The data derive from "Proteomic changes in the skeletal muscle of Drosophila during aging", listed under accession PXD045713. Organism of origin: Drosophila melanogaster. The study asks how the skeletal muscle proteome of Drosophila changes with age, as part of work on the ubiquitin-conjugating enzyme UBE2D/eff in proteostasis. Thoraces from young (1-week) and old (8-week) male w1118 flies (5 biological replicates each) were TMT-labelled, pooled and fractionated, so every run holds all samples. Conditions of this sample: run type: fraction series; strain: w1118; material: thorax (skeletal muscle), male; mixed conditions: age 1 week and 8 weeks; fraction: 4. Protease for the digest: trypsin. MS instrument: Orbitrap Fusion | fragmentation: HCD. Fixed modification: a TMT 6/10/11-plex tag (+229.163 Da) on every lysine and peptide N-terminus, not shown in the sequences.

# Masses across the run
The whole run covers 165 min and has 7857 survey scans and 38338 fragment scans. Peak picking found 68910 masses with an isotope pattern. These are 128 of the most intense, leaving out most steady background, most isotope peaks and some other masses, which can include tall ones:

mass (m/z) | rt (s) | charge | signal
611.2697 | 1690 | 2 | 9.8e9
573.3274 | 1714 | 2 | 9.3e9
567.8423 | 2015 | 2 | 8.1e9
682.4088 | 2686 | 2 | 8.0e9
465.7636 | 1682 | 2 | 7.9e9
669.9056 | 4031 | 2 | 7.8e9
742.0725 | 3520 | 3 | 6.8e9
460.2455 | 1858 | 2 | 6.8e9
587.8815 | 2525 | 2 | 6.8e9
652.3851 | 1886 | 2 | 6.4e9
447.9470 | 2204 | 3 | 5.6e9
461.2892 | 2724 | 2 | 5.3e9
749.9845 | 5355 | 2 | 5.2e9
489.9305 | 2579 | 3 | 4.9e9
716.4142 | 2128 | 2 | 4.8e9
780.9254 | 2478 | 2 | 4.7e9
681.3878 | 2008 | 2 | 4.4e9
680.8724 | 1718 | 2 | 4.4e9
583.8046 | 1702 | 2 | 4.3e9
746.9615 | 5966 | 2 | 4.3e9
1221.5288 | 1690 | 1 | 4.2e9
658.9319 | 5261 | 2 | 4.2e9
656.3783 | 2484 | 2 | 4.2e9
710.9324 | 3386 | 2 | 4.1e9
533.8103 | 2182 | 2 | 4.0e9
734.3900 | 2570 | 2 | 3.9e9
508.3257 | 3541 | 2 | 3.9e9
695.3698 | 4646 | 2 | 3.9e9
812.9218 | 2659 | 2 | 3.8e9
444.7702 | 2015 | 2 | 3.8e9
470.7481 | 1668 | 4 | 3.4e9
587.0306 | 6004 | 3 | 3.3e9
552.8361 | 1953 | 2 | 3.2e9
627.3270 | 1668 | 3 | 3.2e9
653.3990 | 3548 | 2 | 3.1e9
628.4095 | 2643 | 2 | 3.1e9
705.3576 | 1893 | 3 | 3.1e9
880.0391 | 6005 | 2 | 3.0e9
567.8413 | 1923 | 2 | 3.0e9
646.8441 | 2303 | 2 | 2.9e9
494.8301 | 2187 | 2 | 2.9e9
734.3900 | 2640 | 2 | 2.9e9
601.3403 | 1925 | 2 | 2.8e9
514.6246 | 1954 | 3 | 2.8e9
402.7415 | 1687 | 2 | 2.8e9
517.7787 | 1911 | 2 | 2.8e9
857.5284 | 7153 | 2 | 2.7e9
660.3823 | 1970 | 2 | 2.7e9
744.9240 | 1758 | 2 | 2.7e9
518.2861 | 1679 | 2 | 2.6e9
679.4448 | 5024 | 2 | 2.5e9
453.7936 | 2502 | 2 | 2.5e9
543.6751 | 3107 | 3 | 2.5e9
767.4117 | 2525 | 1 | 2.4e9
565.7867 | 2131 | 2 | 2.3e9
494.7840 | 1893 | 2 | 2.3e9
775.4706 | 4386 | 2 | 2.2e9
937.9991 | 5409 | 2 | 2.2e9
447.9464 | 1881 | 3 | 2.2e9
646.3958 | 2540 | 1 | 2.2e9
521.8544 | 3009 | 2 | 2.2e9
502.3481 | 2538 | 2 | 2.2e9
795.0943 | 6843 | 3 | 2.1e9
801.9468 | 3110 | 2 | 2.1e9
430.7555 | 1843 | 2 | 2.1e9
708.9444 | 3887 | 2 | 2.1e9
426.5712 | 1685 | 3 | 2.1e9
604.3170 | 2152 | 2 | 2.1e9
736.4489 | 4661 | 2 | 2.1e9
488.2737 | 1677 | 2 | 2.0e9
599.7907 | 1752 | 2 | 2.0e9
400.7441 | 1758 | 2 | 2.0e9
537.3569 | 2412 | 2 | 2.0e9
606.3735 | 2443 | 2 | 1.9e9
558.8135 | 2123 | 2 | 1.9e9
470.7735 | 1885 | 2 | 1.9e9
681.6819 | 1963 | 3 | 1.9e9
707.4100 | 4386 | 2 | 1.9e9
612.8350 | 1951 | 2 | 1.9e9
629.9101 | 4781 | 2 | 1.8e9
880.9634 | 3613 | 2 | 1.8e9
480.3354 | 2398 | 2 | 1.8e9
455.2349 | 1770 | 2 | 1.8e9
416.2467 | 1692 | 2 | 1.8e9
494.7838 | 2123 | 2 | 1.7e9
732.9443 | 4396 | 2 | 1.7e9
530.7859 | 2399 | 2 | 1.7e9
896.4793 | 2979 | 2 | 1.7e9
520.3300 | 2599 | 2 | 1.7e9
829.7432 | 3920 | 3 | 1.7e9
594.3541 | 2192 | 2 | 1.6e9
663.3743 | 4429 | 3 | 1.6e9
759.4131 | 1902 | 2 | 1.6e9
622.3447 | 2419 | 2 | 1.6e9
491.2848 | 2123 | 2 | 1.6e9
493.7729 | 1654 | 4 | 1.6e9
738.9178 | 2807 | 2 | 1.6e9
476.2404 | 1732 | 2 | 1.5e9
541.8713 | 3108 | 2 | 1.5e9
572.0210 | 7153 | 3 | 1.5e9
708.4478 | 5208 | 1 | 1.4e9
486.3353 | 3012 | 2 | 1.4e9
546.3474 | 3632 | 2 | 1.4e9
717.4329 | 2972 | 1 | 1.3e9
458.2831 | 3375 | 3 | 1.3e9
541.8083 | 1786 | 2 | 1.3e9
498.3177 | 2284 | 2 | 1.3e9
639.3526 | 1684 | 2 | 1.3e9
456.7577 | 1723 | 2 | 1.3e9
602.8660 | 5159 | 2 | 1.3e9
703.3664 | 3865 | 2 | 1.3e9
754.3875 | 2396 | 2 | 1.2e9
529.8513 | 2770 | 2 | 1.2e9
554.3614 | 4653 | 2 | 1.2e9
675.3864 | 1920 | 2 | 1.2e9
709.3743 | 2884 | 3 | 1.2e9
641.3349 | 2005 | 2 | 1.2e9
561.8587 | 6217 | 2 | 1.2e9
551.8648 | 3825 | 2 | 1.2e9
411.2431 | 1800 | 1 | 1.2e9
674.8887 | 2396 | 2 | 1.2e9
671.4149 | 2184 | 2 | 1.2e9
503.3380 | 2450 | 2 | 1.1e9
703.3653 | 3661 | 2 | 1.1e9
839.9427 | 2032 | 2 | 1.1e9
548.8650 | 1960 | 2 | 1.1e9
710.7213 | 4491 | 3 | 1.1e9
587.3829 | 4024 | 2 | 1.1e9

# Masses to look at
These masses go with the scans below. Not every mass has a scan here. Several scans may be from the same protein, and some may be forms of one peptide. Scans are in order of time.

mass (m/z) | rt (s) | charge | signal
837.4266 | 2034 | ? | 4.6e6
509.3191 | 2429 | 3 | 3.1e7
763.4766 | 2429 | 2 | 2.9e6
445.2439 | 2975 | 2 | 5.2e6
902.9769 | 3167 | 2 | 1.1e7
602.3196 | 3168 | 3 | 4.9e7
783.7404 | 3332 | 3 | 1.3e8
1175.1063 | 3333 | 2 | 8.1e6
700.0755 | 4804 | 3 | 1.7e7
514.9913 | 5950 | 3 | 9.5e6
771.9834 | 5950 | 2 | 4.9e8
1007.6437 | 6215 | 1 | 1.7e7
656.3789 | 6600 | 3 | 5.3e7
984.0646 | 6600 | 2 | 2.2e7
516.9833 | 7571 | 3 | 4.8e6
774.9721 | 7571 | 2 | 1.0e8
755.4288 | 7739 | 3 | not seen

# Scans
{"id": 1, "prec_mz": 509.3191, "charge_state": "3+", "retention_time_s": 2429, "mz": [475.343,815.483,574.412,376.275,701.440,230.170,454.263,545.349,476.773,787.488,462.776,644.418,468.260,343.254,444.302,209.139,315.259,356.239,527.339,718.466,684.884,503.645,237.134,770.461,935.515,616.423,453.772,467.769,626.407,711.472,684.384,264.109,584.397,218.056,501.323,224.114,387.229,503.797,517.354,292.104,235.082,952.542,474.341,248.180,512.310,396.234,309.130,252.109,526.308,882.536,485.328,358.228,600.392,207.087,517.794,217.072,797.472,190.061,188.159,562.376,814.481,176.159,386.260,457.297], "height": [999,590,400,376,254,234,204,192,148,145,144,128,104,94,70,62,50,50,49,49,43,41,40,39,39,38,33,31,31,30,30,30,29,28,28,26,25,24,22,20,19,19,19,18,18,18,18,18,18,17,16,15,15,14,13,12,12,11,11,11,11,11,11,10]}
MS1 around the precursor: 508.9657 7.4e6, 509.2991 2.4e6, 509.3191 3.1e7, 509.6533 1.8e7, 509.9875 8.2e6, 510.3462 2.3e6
Peaks accounted for:
y1 376.28
y2 475.34
y3 574.41
y4 711.47
y4²⁺ 356.24
y6 882.54
b1 343.25
b2 444.30
b3 545.35
b4 644.42
b5 701.44
b6 815.48
b7 952.54
b7²⁺ 476.77
b8²⁺ 526.31
b3-H2O 527.34
b4-H2O 626.41
b6-H2O 797.47
b7-NH3 935.52
b7-H2O²⁺ 467.77
b7-NH3²⁺ 468.26
b8-NH3²⁺ 517.79
a1 315.26
a3 517.35
a4 616.42
a6 787.49
precursor-NH3³⁺ 503.65
int HV-CO 209.14
int NH-CO 224.11
int HV 237.13
int NH 252.11
int GNH 309.13
whole tag 230.17
Rank 1: ITTVGNHVVK
Estimated confidence: 99%
Source protein: Muscle-specific protein 300 kDa (Msp300, M9MRD1)

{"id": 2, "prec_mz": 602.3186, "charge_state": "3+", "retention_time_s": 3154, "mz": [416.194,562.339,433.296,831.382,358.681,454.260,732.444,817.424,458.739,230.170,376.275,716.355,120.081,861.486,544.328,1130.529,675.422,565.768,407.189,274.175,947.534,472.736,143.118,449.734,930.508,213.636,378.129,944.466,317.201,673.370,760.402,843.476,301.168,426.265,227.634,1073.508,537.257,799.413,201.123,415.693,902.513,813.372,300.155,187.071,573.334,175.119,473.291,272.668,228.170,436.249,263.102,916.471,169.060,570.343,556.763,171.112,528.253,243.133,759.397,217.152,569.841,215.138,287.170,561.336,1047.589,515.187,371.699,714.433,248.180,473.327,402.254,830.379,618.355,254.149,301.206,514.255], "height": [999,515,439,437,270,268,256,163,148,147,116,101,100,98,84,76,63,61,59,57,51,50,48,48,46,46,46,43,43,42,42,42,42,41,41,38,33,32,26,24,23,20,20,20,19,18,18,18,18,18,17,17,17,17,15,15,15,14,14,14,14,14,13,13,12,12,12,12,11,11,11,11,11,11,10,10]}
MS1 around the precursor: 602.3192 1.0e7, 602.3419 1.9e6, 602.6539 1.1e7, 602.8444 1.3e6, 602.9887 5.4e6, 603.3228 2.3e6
Peaks accounted for:
y1 376.28
y2 433.30
y2²⁺ 217.15
y3 562.34
y4 675.42
y5 732.44
y6 861.49
b1 317.20
b2 454.26
b2²⁺ 227.63
b3²⁺ 301.17
b4 716.36
b4²⁺ 358.68
b5 831.38
b5²⁺ 416.19
b6 944.47
b6²⁺ 472.74
b7 1073.51
b7²⁺ 537.26
b8 1130.53
b8²⁺ 565.77
y3-H2O 544.33
y3-H2O²⁺ 272.67
y5-H2O 714.43
y6-H2O 843.48
b2-H2O 436.25
b5-H2O 813.37
b5-H2O²⁺ 407.19
b7-H2O²⁺ 528.25
b8-H2O²⁺ 556.76
a2 426.27
a3 573.33
a6 916.47
int GI-CO 143.12
int EG-H2O 169.06
int GI 171.11
int EG 187.07
int IE-CO 215.14
int IE 243.13
int FD 263.10
int IEG 300.16
int FDD 378.13
int HFDD 515.19
immonium F 120.08
whole tag 230.17
Rank 1: SHFDDIEGIEGK
Estimated confidence: 99%
Source protein: Muscle-specific protein 300 kDa (Msp300, M9MRD1)

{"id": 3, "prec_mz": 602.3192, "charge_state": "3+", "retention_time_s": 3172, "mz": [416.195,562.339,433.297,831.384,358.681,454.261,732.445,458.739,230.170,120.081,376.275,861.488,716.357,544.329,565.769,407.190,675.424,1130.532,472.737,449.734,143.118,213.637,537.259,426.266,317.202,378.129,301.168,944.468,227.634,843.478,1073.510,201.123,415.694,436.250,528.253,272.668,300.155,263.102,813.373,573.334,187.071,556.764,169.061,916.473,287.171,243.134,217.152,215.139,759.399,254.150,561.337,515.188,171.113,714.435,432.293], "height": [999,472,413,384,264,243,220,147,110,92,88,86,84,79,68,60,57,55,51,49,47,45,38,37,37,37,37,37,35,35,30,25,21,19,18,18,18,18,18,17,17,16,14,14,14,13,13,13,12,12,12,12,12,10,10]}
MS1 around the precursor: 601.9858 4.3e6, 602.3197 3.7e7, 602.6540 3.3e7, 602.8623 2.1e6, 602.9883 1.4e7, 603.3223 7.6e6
The same precursor as scan 2 and at about the same time. Recurring here: scan 2's b8²⁺, y1, y2, y2²⁺, y3, y4, y5 and y6.
Peaks accounted for:
y1 376.28
y2 433.30
y2²⁺ 217.15
y3 562.34
y4 675.42
y5 732.45
y6 861.49
b1 317.20
b2 454.26
b2²⁺ 227.63
b3²⁺ 301.17
b4 716.36
b4²⁺ 358.68
b5 831.38
b5²⁺ 416.20
b6 944.47
b6²⁺ 472.74
b7 1073.51
b7²⁺ 537.26
b8 1130.53
b8²⁺ 565.77
y3-H2O 544.33
y3-H2O²⁺ 272.67
y5-H2O 714.44
y6-H2O 843.48
b2-H2O 436.25
b5-H2O 813.37
b5-H2O²⁺ 407.19
b7-H2O²⁺ 528.25
b8-H2O²⁺ 556.76
a2 426.27
a3 573.33
a6 916.47
int GI-CO 143.12
int EG-H2O 169.06
int GI 171.11
int EG 187.07
int IE-CO 215.14
int IE 243.13
int FD 263.10
int IEG 300.16
int FDD 378.13
int HFDD 515.19
immonium F 120.08
whole tag 230.17
Rank 1: SHFDDIEGIEGK
Estimated confidence: 99%
Source protein: Muscle-specific protein 300 kDa (Msp300, M9MRD1)

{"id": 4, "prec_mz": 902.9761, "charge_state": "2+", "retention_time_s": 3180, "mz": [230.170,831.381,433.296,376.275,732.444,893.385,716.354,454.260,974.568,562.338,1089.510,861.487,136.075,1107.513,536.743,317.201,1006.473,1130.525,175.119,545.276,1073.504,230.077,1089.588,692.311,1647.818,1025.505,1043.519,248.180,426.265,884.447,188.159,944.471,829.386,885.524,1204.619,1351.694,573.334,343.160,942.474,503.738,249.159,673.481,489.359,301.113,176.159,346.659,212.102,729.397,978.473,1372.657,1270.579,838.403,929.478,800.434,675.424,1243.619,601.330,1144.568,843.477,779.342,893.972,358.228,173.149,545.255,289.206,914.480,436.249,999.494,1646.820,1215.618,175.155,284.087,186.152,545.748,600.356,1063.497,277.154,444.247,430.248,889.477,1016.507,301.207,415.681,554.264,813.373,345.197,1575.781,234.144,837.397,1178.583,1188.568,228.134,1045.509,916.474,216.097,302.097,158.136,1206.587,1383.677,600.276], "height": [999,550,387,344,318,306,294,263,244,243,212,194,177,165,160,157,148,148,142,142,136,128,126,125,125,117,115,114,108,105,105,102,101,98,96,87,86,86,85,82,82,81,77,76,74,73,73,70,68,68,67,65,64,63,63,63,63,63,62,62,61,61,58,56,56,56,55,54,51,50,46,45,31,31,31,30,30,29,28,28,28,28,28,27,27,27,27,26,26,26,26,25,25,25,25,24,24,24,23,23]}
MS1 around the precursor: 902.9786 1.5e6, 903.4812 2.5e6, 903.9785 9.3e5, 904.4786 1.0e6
Same neutral mass as scan 3, at another charge and at about the same time. Recurring here: scan 3's b7, b8, y1, y2, y3, y4, y5 and y6.
Peaks accounted for:
y1 376.28
y2 433.30
y3 562.34
y4 675.42
y5 732.44
y6 861.49
y7 974.57
y8 1089.59
y9 1204.62
y10 1351.69
b1 317.20
b2 454.26
b3 601.33
b4 716.35
b5 831.38
b6 944.47
b7 1073.50
b8 1130.53
b9 1243.62
b10 1372.66
y6-H2O 843.48
b2-H2O 436.25
b5-H2O 813.37
a1 289.21
a2 426.27
a3 573.33
a6 916.47
a7 1045.51
a9 1215.62
precursor-H2O²⁺ 893.97
whole tag 230.17
Rank 1: SHFDDIEGIEGK
Estimated confidence: 99%
Source protein: Muscle-specific protein 300 kDa (Msp300, M9MRD1)

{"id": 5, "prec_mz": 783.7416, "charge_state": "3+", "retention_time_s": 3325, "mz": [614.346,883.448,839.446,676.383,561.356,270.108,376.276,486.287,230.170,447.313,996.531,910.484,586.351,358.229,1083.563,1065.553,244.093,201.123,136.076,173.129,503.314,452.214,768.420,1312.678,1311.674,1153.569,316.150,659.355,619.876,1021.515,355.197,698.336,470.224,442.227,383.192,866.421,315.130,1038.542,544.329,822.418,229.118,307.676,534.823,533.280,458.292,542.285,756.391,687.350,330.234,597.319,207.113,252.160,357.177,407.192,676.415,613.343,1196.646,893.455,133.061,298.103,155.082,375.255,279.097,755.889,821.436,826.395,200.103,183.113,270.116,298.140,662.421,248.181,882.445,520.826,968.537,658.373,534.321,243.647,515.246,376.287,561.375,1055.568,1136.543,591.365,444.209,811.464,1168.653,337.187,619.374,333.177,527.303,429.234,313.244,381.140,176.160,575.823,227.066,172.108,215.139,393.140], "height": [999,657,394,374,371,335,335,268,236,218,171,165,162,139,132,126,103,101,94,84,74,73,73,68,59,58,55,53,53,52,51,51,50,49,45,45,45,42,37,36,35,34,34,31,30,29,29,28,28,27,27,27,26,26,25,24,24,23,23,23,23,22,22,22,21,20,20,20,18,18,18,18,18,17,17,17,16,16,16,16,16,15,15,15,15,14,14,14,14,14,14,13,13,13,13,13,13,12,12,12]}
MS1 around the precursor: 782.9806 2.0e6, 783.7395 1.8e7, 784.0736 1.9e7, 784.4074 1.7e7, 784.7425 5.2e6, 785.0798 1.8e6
Peaks accounted for:
y1 376.28
y2 447.31
y3 561.36
y4 676.38
y5 839.45
y6 910.48
y7 1038.54
y8 1153.57
b1 358.23
b2 486.29
b3 614.35
b5 768.42
b6 883.45
b7 996.53
b8 1083.56
b9 1196.65
b10 1311.67
y3-NH3 544.33
y4-H2O 658.37
y4-NH3 659.36
y5-H2O 821.44
y5-NH3 822.42
y6-NH3 893.46
y7-NH3 1021.52
y8-NH3 1136.54
b3-NH3 597.32
b6-NH3 866.42
b8-H2O 1065.55
a1 330.23
a2 458.29
a3 586.35
a7 968.54
a8 1055.57
a9 1168.65
int PG 155.08
int QA-CO 172.11
int IS-CO 173.13
int IS-H2O 183.11
int QA 200.10
int IS 201.12
int DI 229.12
int DQ 244.09
int PGD 270.11
int YD 279.10
int DIS-H2O 298.14
int DQA 315.13
int DIS 316.15
int LDQ 357.18
int PGDI 383.19
int YDN 393.14
int DISL 429.23
int SLDQ 444.21
int PGDIS 470.22
immonium Y 136.08
whole tag 230.17
b10 isotope 1312.68
Rank 1: QQQPGDISLDQAYDNAK
Estimated confidence: 99%
Source protein: Muscle-specific protein 300 kDa (Msp300, M9MRD1)

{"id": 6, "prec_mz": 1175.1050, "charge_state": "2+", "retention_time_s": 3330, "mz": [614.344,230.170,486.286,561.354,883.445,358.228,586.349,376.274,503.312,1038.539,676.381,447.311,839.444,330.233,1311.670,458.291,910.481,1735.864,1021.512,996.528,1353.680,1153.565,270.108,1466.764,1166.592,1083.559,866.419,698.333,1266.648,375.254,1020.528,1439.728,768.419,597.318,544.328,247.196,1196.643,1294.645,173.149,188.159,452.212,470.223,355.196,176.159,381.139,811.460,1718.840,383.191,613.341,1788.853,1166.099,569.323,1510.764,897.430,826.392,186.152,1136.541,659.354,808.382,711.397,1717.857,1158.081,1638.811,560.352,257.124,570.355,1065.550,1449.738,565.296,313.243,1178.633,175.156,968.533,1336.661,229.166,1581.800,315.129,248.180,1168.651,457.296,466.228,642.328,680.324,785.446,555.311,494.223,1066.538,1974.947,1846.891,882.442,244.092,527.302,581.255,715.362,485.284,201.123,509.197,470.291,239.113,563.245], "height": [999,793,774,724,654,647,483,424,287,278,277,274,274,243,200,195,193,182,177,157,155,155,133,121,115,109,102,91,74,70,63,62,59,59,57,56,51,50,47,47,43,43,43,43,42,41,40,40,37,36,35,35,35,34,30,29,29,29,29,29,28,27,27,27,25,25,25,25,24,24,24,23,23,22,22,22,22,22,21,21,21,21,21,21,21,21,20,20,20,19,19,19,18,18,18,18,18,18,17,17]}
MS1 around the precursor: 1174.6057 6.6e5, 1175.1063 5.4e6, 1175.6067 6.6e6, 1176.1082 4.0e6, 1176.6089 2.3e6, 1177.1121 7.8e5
The same neutral mass as scan 5, in a different charge state and at about the same time. Recurring here: that scan's y1, y2, y3, y4, y5, y6, y7 and y8.
Peaks accounted for:
y1 376.27
y2 447.31
y3 561.35
y4 676.38
y5 839.44
y6 910.48
y7 1038.54
y8 1153.57
y9 1266.65
y10 1353.68
y11 1466.76
y12 1581.80
y13 1638.81
y14 1735.86
b1 358.23
b2 486.29
b3 614.34
b4 711.40
b5 768.42
b6 883.45
b7 996.53
b8 1083.56
b9 1196.64
b10 1311.67
b11 1439.73
b12 1510.76
b14 1788.85
y3-NH3 544.33
y4-NH3 659.35
y7-H2O 1020.53
y7-NH3 1021.51
y8-NH3 1136.54
y10-NH3 1336.66
y11-NH3 1449.74
y14-H2O 1717.86
y14-NH3 1718.84
y15-NH3 1846.89
y16-NH3 1974.95
b3-NH3 597.32
b6-NH3 866.42
b8-H2O 1065.55
b8-NH3 1066.54
b9-H2O 1178.63
b10-NH3 1294.65
a1 330.23
a2 458.29
a3 586.35
a7 968.53
a9 1168.65
precursor-H2O²⁺ 1166.10
precursor-NH3²⁺ 1166.59
int IS 201.12
int DQ 244.09
int QQ 257.12
int PGD 270.11
int DQA 315.13
int PGDI 383.19
int PGDIS 470.22
whole tag 230.17
Rank 1: QQQPGDISLDQAYDNAK
Estimated confidence: 99%
Source protein: Muscle-specific protein 300 kDa (Msp300, M9MRD1)

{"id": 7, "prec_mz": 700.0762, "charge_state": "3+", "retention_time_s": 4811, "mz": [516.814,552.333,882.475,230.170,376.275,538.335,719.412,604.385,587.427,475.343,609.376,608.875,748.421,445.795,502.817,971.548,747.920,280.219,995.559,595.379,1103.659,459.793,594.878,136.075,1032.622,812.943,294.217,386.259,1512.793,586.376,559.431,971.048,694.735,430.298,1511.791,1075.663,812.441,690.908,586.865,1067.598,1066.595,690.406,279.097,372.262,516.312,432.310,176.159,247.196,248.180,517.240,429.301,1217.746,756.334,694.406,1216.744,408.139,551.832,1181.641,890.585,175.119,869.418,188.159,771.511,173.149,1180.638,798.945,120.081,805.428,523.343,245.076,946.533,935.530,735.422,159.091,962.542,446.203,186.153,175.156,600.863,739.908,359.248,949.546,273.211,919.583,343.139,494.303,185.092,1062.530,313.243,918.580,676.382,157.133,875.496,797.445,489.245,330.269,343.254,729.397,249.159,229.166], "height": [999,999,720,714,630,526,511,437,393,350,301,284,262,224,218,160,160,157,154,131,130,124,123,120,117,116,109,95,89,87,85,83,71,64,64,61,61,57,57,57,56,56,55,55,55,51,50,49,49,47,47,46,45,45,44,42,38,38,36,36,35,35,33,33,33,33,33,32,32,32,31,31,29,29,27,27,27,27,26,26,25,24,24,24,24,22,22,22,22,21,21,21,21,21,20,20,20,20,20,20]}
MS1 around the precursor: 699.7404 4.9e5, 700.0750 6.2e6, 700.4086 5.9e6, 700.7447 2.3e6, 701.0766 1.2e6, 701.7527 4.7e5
Peaks accounted for:
y1 376.28
y2 475.34
y3 604.39
y4 719.41
y5 882.48
y6 995.56
y7 1066.60
y8 1180.64
y11 1511.79
b1 587.43
b1²⁺ 294.22
b3 771.51
b3²⁺ 386.26
b4 918.58
b4²⁺ 459.79
b5 1032.62
b5²⁺ 516.81
b6 1103.66
b6²⁺ 552.33
b7 1216.74
b7²⁺ 608.88
b8²⁺ 690.41
b9²⁺ 747.92
b10²⁺ 812.44
y1-NH3 359.25
y3-H2O 586.38
a1 559.43
a4 890.59
a6 1075.66
precursor-NH3³⁺ 694.41
int PS 185.09
int DE 245.08
int YD 279.10
int YDE 408.14
int PSFN 446.20
int PSFNA 517.24
immonium F 120.08
immonium Y 136.08
whole tag 230.17
b7²⁺ isotope 609.38
b8²⁺ isotope 690.91
precursor-NH3³⁺ isotope 694.74
b9²⁺ isotope 748.42
b10²⁺ isotope 812.94
b4 isotope 919.58
y7 isotope 1067.60
y8 isotope 1181.64
b7 isotope 1217.75
y11 isotope 1512.79
Rank 1: KPSFNAIYDEVK
Estimated confidence: 99%
Source protein: Muscle-specific protein 300 kDa (Msp300, M9MRD1)

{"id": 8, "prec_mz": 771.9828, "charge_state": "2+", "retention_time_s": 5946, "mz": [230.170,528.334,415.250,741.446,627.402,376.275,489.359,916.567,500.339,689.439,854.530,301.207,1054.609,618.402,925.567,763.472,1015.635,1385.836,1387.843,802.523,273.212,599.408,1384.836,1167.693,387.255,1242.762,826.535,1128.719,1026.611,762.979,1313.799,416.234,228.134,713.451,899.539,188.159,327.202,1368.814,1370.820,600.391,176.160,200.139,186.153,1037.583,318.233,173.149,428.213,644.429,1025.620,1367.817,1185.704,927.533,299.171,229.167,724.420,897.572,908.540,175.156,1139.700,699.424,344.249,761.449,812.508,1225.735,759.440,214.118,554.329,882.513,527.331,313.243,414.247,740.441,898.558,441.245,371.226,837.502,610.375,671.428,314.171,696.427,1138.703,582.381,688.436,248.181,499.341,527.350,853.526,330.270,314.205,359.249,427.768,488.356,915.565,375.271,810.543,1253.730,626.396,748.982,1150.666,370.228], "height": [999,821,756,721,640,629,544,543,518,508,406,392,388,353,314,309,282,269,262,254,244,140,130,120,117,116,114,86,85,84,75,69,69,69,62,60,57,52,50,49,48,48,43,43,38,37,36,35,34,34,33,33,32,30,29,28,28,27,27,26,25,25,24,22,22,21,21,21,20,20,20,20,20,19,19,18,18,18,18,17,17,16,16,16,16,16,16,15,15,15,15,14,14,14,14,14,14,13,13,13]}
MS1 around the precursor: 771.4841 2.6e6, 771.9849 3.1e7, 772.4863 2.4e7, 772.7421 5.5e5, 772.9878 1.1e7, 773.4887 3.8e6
Peaks accounted for:
y1 376.28
y2 489.36
y3 618.40
y4 689.44
y5 802.52
y6 916.57
y7 1015.64
y8 1128.72
y9 1242.76
b1 301.21
b2 415.25
b3 528.33
b4 627.40
b5 741.45
b6 854.53
b7 925.57
b8 1054.61
b9 1167.69
y1-NH3 359.25
y3-H2O 600.39
y4-H2O 671.43
y6-H2O 898.56
y6-NH3 899.54
y9-NH3 1225.74
b4-NH3 610.38
b5-NH3 724.42
b6-NH3 837.50
b7-NH3 908.54
b8-NH3 1037.58
b9-NH3 1150.67
a1 273.21
a2 387.26
a3 500.34
a4 599.41
a5 713.45
a6 826.54
a7 897.57
a8 1026.61
a9 1139.70
precursor-H2O²⁺ 762.98
precursor-NH3²⁺ 763.47
int NL-CO 200.14
int VN 214.12
int NL 228.13
int NLA 299.17
int LAE 314.17
int NLV 327.20
int NLAE 428.21
int NLVN 441.25
whole tag 230.17
Rank 1: ANLVNLAELK
Estimated confidence: 99%
Source protein: Muscle-specific protein 300 kDa (Msp300, M9MRD1)

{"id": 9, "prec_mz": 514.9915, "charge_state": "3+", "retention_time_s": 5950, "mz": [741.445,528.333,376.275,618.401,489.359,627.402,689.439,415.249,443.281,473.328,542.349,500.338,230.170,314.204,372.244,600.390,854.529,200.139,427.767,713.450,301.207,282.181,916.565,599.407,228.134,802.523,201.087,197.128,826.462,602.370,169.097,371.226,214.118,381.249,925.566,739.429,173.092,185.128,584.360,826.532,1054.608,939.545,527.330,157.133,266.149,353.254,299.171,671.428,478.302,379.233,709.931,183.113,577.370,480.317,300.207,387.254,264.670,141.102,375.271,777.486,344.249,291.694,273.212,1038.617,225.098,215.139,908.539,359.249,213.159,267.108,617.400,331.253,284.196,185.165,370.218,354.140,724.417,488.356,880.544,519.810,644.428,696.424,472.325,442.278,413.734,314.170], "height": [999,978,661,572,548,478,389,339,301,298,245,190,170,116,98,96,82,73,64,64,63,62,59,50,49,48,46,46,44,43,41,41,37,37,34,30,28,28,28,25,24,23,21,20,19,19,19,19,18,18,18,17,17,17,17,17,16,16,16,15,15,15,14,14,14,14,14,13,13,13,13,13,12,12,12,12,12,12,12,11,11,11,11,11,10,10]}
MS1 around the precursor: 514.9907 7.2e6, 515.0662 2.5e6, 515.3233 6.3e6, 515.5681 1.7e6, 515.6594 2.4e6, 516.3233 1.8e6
Same neutral mass as scan 8, at another charge and at about the same time. The peaks in common include scan 8's b7, b8, y1, y2, y3, y4, y5 and y6.
Peaks accounted for:
y1 376.28
y2 489.36
y3 618.40
y4 689.44
y5 802.52
y6 916.57
b1 301.21
b2 415.25
b3 528.33
b4 627.40
b5 741.45
b6 854.53
b7 925.57
b8 1054.61
y1-NH3 359.25
y3-H2O 600.39
y4-H2O 671.43
b5-NH3 724.42
b7-NH3 908.54
a1 273.21
a2 387.25
a3 500.34
a4 599.41
a5 713.45
a6 826.53
int LA-CO 157.13
int AE-CO 173.09
int LA 185.13
int LV-CO 185.17
int NL-CO 200.14
int AE 201.09
int LV 213.16
int VN 214.12
int NL 228.13
int NLA 299.17
int LAE 314.17
whole tag 230.17
Rank 1: ANLVNLAELK
Estimated confidence: 99%
Source protein: Muscle-specific protein 300 kDa (Msp300, M9MRD1)

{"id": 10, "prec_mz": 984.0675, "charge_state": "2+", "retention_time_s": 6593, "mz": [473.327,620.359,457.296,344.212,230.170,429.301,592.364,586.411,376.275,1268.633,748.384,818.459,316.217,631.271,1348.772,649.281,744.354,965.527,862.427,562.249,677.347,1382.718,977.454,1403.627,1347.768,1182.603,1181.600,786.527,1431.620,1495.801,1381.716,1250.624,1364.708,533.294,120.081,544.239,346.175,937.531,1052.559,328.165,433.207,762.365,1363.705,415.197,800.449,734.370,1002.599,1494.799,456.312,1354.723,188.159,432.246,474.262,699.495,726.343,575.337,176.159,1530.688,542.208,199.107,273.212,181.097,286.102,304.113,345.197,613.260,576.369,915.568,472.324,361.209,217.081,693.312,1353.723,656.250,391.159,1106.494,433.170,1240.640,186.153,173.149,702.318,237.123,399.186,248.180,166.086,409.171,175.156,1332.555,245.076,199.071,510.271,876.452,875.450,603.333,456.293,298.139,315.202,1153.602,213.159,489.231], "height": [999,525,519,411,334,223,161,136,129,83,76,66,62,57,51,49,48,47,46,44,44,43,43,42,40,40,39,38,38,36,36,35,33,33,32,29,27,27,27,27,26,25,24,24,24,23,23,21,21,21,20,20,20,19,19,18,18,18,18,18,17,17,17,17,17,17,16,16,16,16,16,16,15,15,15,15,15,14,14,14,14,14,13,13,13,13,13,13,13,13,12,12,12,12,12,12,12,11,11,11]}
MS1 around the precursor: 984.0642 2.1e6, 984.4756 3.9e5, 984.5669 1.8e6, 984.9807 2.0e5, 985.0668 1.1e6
Peaks accounted for:
y1 376.28
y2 473.33
y3 586.41
y4 699.50
y5 786.53
y6 915.57
y7 1002.60
y8²⁺ 575.34
y10 1347.77
b1 344.21
b2 457.30
b3 620.36
b5 818.46
b6 965.53
b7 1052.56
b8 1181.60
b9 1268.63
b10 1381.72
b11 1494.80
b3-NH3 603.33
b5-H2O 800.45
b9-H2O 1250.62
b10-H2O 1363.71
a1 316.22
a2 429.30
a3 592.36
a6 937.53
a8 1153.60
a9 1240.64
a10 1353.72
int PT-H2O 181.10
int SE-H2O 199.07
int PT 199.11
int SE 217.08
int SES-H2O 286.10
int SES 304.11
int PTF-H2O 328.17
int PTF 346.18
int PTFS 433.21
int PTFSE 562.25
int PTFSES 649.28
immonium F 120.08
whole tag 230.17
b8 isotope 1182.60
y10 isotope 1348.77
a10 isotope 1354.72
b10-H2O isotope 1364.71
b10 isotope 1382.72
b11 isotope 1495.80
Rank 1: NLYPTFSESIIPK
Estimated confidence: 99%
Source protein: Muscle-specific protein 300 kDa (Msp300, M9MRD1)

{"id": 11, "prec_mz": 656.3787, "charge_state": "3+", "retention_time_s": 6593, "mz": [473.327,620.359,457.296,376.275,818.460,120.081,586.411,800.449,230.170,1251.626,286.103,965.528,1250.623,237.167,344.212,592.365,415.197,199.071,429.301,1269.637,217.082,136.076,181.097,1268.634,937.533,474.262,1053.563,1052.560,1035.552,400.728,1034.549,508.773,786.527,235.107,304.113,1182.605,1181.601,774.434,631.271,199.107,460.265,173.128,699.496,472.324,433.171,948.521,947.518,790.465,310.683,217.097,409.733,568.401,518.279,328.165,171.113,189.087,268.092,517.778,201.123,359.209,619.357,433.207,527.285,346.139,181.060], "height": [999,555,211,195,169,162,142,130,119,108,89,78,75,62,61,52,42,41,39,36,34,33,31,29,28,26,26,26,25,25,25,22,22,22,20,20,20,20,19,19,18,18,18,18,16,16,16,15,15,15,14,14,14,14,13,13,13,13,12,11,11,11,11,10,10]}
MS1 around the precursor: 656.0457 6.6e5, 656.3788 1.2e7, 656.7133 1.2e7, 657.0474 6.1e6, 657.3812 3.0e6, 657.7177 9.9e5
The same neutral mass as scan 10, in a different charge state and at about the same time. The peaks in common include scan 10's b7, b8, b9, y1, y2, y3, y4 and y5.
Peaks accounted for:
y1 376.28
y2 473.33
y2²⁺ 237.17
y3 586.41
y4 699.50
y5 786.53
b1 344.21
b2 457.30
b3 620.36
b5 818.46
b6 965.53
b7 1052.56
b8 1181.60
b9 1268.63
y3-H2O 568.40
b5-H2O 800.45
b6-H2O 947.52
b7-H2O 1034.55
b9-H2O 1250.62
a2 429.30
a3 592.37
a5 790.47
a6 937.53
int PT-CO 171.11
int SI-CO 173.13
int PT-H2O 181.10
int SE-CO 189.09
int SE-H2O 199.07
int PT 199.11
int SI 201.12
int SE 217.08
int FS-H2O 217.10
int FS 235.11
int SES-H2O 286.10
int SES 304.11
int PTFS 433.21
immonium F 120.08
immonium Y 136.08
whole tag 230.17
b6-H2O isotope 948.52
b7-H2O isotope 1035.55
b7 isotope 1053.56
b8 isotope 1182.61
b9-H2O isotope 1251.63
b9 isotope 1269.64
Rank 1: NLYPTFSESIIPK
Estimated confidence: 99%
Source protein: Muscle-specific protein 300 kDa (Msp300, M9MRD1)

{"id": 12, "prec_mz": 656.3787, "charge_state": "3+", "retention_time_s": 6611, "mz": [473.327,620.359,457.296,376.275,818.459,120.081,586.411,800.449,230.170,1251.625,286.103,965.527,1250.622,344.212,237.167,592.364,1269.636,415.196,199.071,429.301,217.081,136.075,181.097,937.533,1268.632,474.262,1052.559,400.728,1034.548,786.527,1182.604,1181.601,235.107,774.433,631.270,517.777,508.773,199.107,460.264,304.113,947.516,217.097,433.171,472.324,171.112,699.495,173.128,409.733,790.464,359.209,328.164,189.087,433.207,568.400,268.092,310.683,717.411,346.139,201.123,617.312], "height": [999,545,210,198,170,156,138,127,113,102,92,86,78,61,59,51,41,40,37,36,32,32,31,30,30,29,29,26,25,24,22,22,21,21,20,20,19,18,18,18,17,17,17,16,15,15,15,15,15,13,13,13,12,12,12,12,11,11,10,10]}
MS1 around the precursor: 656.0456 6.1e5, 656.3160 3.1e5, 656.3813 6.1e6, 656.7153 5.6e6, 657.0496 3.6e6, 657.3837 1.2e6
Same precursor as scan 11 and at about the same time. Shared peaks include that scan's b8, b9, y1, y2, y2²⁺, y3, y4 and y5.
Peaks accounted for:
y1 376.28
y2 473.33
y2²⁺ 237.17
y3 586.41
y4 699.50
y5 786.53
b1 344.21
b2 457.30
b3 620.36
b4 717.41
b5 818.46
b6 965.53
b7 1052.56
b8 1181.60
b9 1268.63
y3-H2O 568.40
b5-H2O 800.45
b6-H2O 947.52
b7-H2O 1034.55
b9-H2O 1250.62
a2 429.30
a3 592.36
a5 790.46
a6 937.53
int PT-CO 171.11
int SI-CO 173.13
int PT-H2O 181.10
int SE-CO 189.09
int SE-H2O 199.07
int PT 199.11
int SI 201.12
int SE 217.08
int FS-H2O 217.10
int FS 235.11
int SES-H2O 286.10
int SES 304.11
int PTFS 433.21
immonium F 120.08
immonium Y 136.08
whole tag 230.17
b8 isotope 1182.60
b9-H2O isotope 1251.63
b9 isotope 1269.64
Rank 1: NLYPTFSESIIPK
Estimated confidence: 99%
Source protein: Muscle-specific protein 300 kDa (Msp300, M9MRD1)

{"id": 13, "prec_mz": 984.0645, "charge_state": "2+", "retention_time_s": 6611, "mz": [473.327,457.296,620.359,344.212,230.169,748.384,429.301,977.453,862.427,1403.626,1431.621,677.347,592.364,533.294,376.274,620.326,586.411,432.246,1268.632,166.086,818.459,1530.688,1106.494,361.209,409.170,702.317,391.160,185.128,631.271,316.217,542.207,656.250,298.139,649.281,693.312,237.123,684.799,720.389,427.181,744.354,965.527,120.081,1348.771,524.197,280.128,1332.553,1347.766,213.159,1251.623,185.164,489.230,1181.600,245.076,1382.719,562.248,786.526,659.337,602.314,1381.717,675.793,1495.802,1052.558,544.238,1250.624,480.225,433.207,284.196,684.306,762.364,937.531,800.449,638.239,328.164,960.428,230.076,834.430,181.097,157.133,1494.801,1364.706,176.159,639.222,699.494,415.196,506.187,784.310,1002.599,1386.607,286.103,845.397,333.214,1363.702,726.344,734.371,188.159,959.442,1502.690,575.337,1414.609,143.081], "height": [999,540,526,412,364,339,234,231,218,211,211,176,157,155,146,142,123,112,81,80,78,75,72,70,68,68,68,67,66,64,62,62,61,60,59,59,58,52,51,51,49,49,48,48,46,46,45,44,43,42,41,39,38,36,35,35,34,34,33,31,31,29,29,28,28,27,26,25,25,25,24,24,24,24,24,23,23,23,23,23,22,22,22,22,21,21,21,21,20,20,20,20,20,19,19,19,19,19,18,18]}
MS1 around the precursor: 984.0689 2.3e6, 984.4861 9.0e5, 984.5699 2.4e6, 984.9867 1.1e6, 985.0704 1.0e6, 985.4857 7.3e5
The same neutral mass as scan 11, at another charge and at about the same time. Shared peaks include that scan's b7, b8, b9, y1, y2, y3, y4 and y5.
Peaks accounted for:
y1 376.27
y2 473.33
y3 586.41
y4 699.49
y5 786.53
y7 1002.60
y8²⁺ 575.34
y10 1347.77
b1 344.21
b2 457.30
b3 620.36
b5 818.46
b6 965.53
b7 1052.56
b8 1181.60
b9 1268.63
b10 1381.72
b11 1494.80
b5-H2O 800.45
b9-H2O 1250.62
b10-H2O 1363.70
a1 316.22
a2 429.30
a3 592.36
a6 937.53
int PTFS 433.21
int PTFSE 562.25
int PTFSES 649.28
immonium F 120.08
whole tag 230.17
b9-H2O isotope 1251.62
y10 isotope 1348.77
b10-H2O isotope 1364.71
b10 isotope 1382.72
b11 isotope 1495.80
Rank 1: NLYPTFSESIIPK
Estimated confidence: 99%
Source protein: Muscle-specific protein 300 kDa (Msp300, M9MRD1)

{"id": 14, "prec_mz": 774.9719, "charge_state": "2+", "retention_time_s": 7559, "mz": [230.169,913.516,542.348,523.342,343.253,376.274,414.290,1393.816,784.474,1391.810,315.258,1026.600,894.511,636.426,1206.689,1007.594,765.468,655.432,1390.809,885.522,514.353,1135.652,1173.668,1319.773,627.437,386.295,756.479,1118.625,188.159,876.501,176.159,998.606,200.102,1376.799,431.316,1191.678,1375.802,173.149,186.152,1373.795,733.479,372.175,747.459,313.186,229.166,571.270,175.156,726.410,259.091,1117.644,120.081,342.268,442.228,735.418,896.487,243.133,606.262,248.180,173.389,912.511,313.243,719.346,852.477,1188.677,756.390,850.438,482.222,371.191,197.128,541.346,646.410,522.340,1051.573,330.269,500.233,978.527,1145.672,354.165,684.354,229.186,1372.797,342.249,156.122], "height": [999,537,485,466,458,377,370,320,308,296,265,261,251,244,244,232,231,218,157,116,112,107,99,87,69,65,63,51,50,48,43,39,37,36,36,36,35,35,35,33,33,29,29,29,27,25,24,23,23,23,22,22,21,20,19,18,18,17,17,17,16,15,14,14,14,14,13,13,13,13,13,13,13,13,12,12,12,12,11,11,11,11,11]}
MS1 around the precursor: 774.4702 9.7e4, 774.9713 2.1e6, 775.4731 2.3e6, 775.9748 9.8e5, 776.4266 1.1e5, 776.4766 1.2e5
Peaks accounted for:
y1 376.27
y2 523.34
y3 636.43
y4 765.47
y5 894.51
y6 1007.59
y7 1135.65
y8 1206.69
b1 343.25
b2 414.29
b3 542.35
b4 655.43
b5 784.47
b6 913.52
b7 1026.60
b8 1173.67
y4-H2O 747.46
y5-H2O 876.50
y7-H2O 1117.64
y7-NH3 1118.63
y8-H2O 1188.68
b6-NH3 896.49
a1 315.26
a2 386.30
a3 514.35
a4 627.44
a5 756.48
a6 885.52
a7 998.61
a8 1145.67
int AQ 200.10
int LE 243.13
int EE 259.09
int AQL 313.19
int LEE-H2O 354.17
int QLE 371.19
int LEE 372.18
int AQLE 442.23
int QLEE 500.23
immonium F 120.08
whole tag 230.17
Rank 1: LAQLEEIFK
Estimated confidence: 99%
Source protein: Muscle-specific protein 300 kDa (Msp300, M9MRD1)

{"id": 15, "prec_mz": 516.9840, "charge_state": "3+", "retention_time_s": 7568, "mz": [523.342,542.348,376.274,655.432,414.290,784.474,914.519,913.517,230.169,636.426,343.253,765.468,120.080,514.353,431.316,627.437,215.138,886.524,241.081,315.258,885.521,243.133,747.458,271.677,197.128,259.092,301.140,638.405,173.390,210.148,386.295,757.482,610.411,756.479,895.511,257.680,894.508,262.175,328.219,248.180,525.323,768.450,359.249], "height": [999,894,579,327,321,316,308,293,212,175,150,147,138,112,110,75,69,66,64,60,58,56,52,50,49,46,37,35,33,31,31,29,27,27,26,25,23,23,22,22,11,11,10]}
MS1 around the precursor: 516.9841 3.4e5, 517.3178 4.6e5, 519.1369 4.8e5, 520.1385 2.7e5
The same neutral mass as scan 14, at another charge and at about the same time. The peaks in common include scan 14's b4, b5, b6, y1, y2, y3, y4 and y5.
Peaks accounted for:
y1 376.27
y2 523.34
y2²⁺ 262.18
y3 636.43
y4 765.47
y5 894.51
b1 343.25
b2 414.29
b3 542.35
b4 655.43
b5 784.47
b6 913.52
y1-NH3 359.25
y4-H2O 747.46
b3-NH3 525.32
b4-NH3 638.41
b6-H2O 895.51
a1 315.26
a2 386.30
a3 514.35
a4 627.44
a5 756.48
a6 885.52
int LE-CO 215.14
int EE-H2O 241.08
int LE 243.13
int EE 259.09
immonium F 120.08
whole tag 230.17
b6 isotope 914.52
Rank 1: LAQLEEIFK
Estimated confidence: 99%
Source protein: Muscle-specific protein 300 kDa (Msp300, M9MRD1)

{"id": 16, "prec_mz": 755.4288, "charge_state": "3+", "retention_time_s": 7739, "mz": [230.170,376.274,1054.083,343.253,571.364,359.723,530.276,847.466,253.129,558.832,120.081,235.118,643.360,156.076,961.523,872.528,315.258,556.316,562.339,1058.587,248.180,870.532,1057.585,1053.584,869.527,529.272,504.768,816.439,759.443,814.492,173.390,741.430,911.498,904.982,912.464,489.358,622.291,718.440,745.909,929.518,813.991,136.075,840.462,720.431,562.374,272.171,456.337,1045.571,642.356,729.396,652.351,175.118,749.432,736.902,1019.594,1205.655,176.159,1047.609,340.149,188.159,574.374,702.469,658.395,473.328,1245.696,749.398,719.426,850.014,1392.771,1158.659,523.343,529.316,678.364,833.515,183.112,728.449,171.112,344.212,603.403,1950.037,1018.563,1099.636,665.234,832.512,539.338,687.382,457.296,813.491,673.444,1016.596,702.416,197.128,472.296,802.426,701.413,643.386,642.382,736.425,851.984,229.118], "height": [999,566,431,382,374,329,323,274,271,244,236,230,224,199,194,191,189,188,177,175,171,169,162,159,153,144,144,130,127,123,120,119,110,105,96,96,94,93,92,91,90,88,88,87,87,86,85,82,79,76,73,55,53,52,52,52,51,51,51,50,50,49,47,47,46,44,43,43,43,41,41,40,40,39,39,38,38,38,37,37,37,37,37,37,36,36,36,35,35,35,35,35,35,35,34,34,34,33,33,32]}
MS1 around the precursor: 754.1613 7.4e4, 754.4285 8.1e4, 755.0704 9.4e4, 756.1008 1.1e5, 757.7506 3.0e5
Peaks accounted for:
y1 376.27
y3 562.34
y4 718.44
y4²⁺ 359.72
y8²⁺ 558.83
y9 1245.70
y10 1392.77
y13²⁺ 847.47
y14²⁺ 904.98
y15²⁺ 961.52
b1 343.25
b2 456.34
b3 571.36
b4 658.40
b5 759.44
b6 872.53
b7 1019.59
b9 1205.66
b13²⁺ 851.98
y4-NH3 701.41
y5-NH3 816.44
y6-NH3 929.52
y8-NH3 1099.64
b5-H2O 741.43
a1 315.26
precursor-H2O³⁺ 749.43
immonium F 120.08
whole tag 230.17
Rank 1: ILDSTLFEGLIDRGEK
Estimated confidence: 90%
Source protein: Muscle-specific protein 300 kDa (Msp300, M9MRD1)

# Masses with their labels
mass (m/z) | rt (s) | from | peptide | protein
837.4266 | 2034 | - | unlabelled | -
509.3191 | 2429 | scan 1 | ITTVGNHVVK | Msp300
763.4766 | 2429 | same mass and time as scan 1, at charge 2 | ITTVGNHVVK | Msp300
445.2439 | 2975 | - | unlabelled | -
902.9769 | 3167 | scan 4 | SHFDDIEGIEGK | Msp300
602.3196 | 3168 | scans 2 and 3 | SHFDDIEGIEGK | Msp300
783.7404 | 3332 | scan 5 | QQQPGDISLDQAYDNAK | Msp300
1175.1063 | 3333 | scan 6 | QQQPGDISLDQAYDNAK | Msp300
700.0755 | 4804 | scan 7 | KPSFNAIYDEVK | Msp300
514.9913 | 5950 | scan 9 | ANLVNLAELK | Msp300
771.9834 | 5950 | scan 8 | ANLVNLAELK | Msp300
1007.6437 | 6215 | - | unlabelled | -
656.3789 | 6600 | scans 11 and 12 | NLYPTFSESIIPK | Msp300
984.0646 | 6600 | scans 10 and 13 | NLYPTFSESIIPK | Msp300
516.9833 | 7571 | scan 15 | LAQLEEIFK | Msp300
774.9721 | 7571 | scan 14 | LAQLEEIFK | Msp300
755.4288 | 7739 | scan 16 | ILDSTLFEGLIDRGEK | Msp300

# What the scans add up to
- Scans 1, 2, 3, 4, 5, 6, 7, 8, 9, 10, 11, 12, 13, 14, 15 and 16: 8 peptides of Muscle-specific protein 300 kDa (Msp300, M9MRD1). These scans cover residues 821-830, 1672-1688, 2408-2419, 2961-2973, 3420-3429, 3691-3706, 3947-3958 and 5898-5906 of its 12345 residues.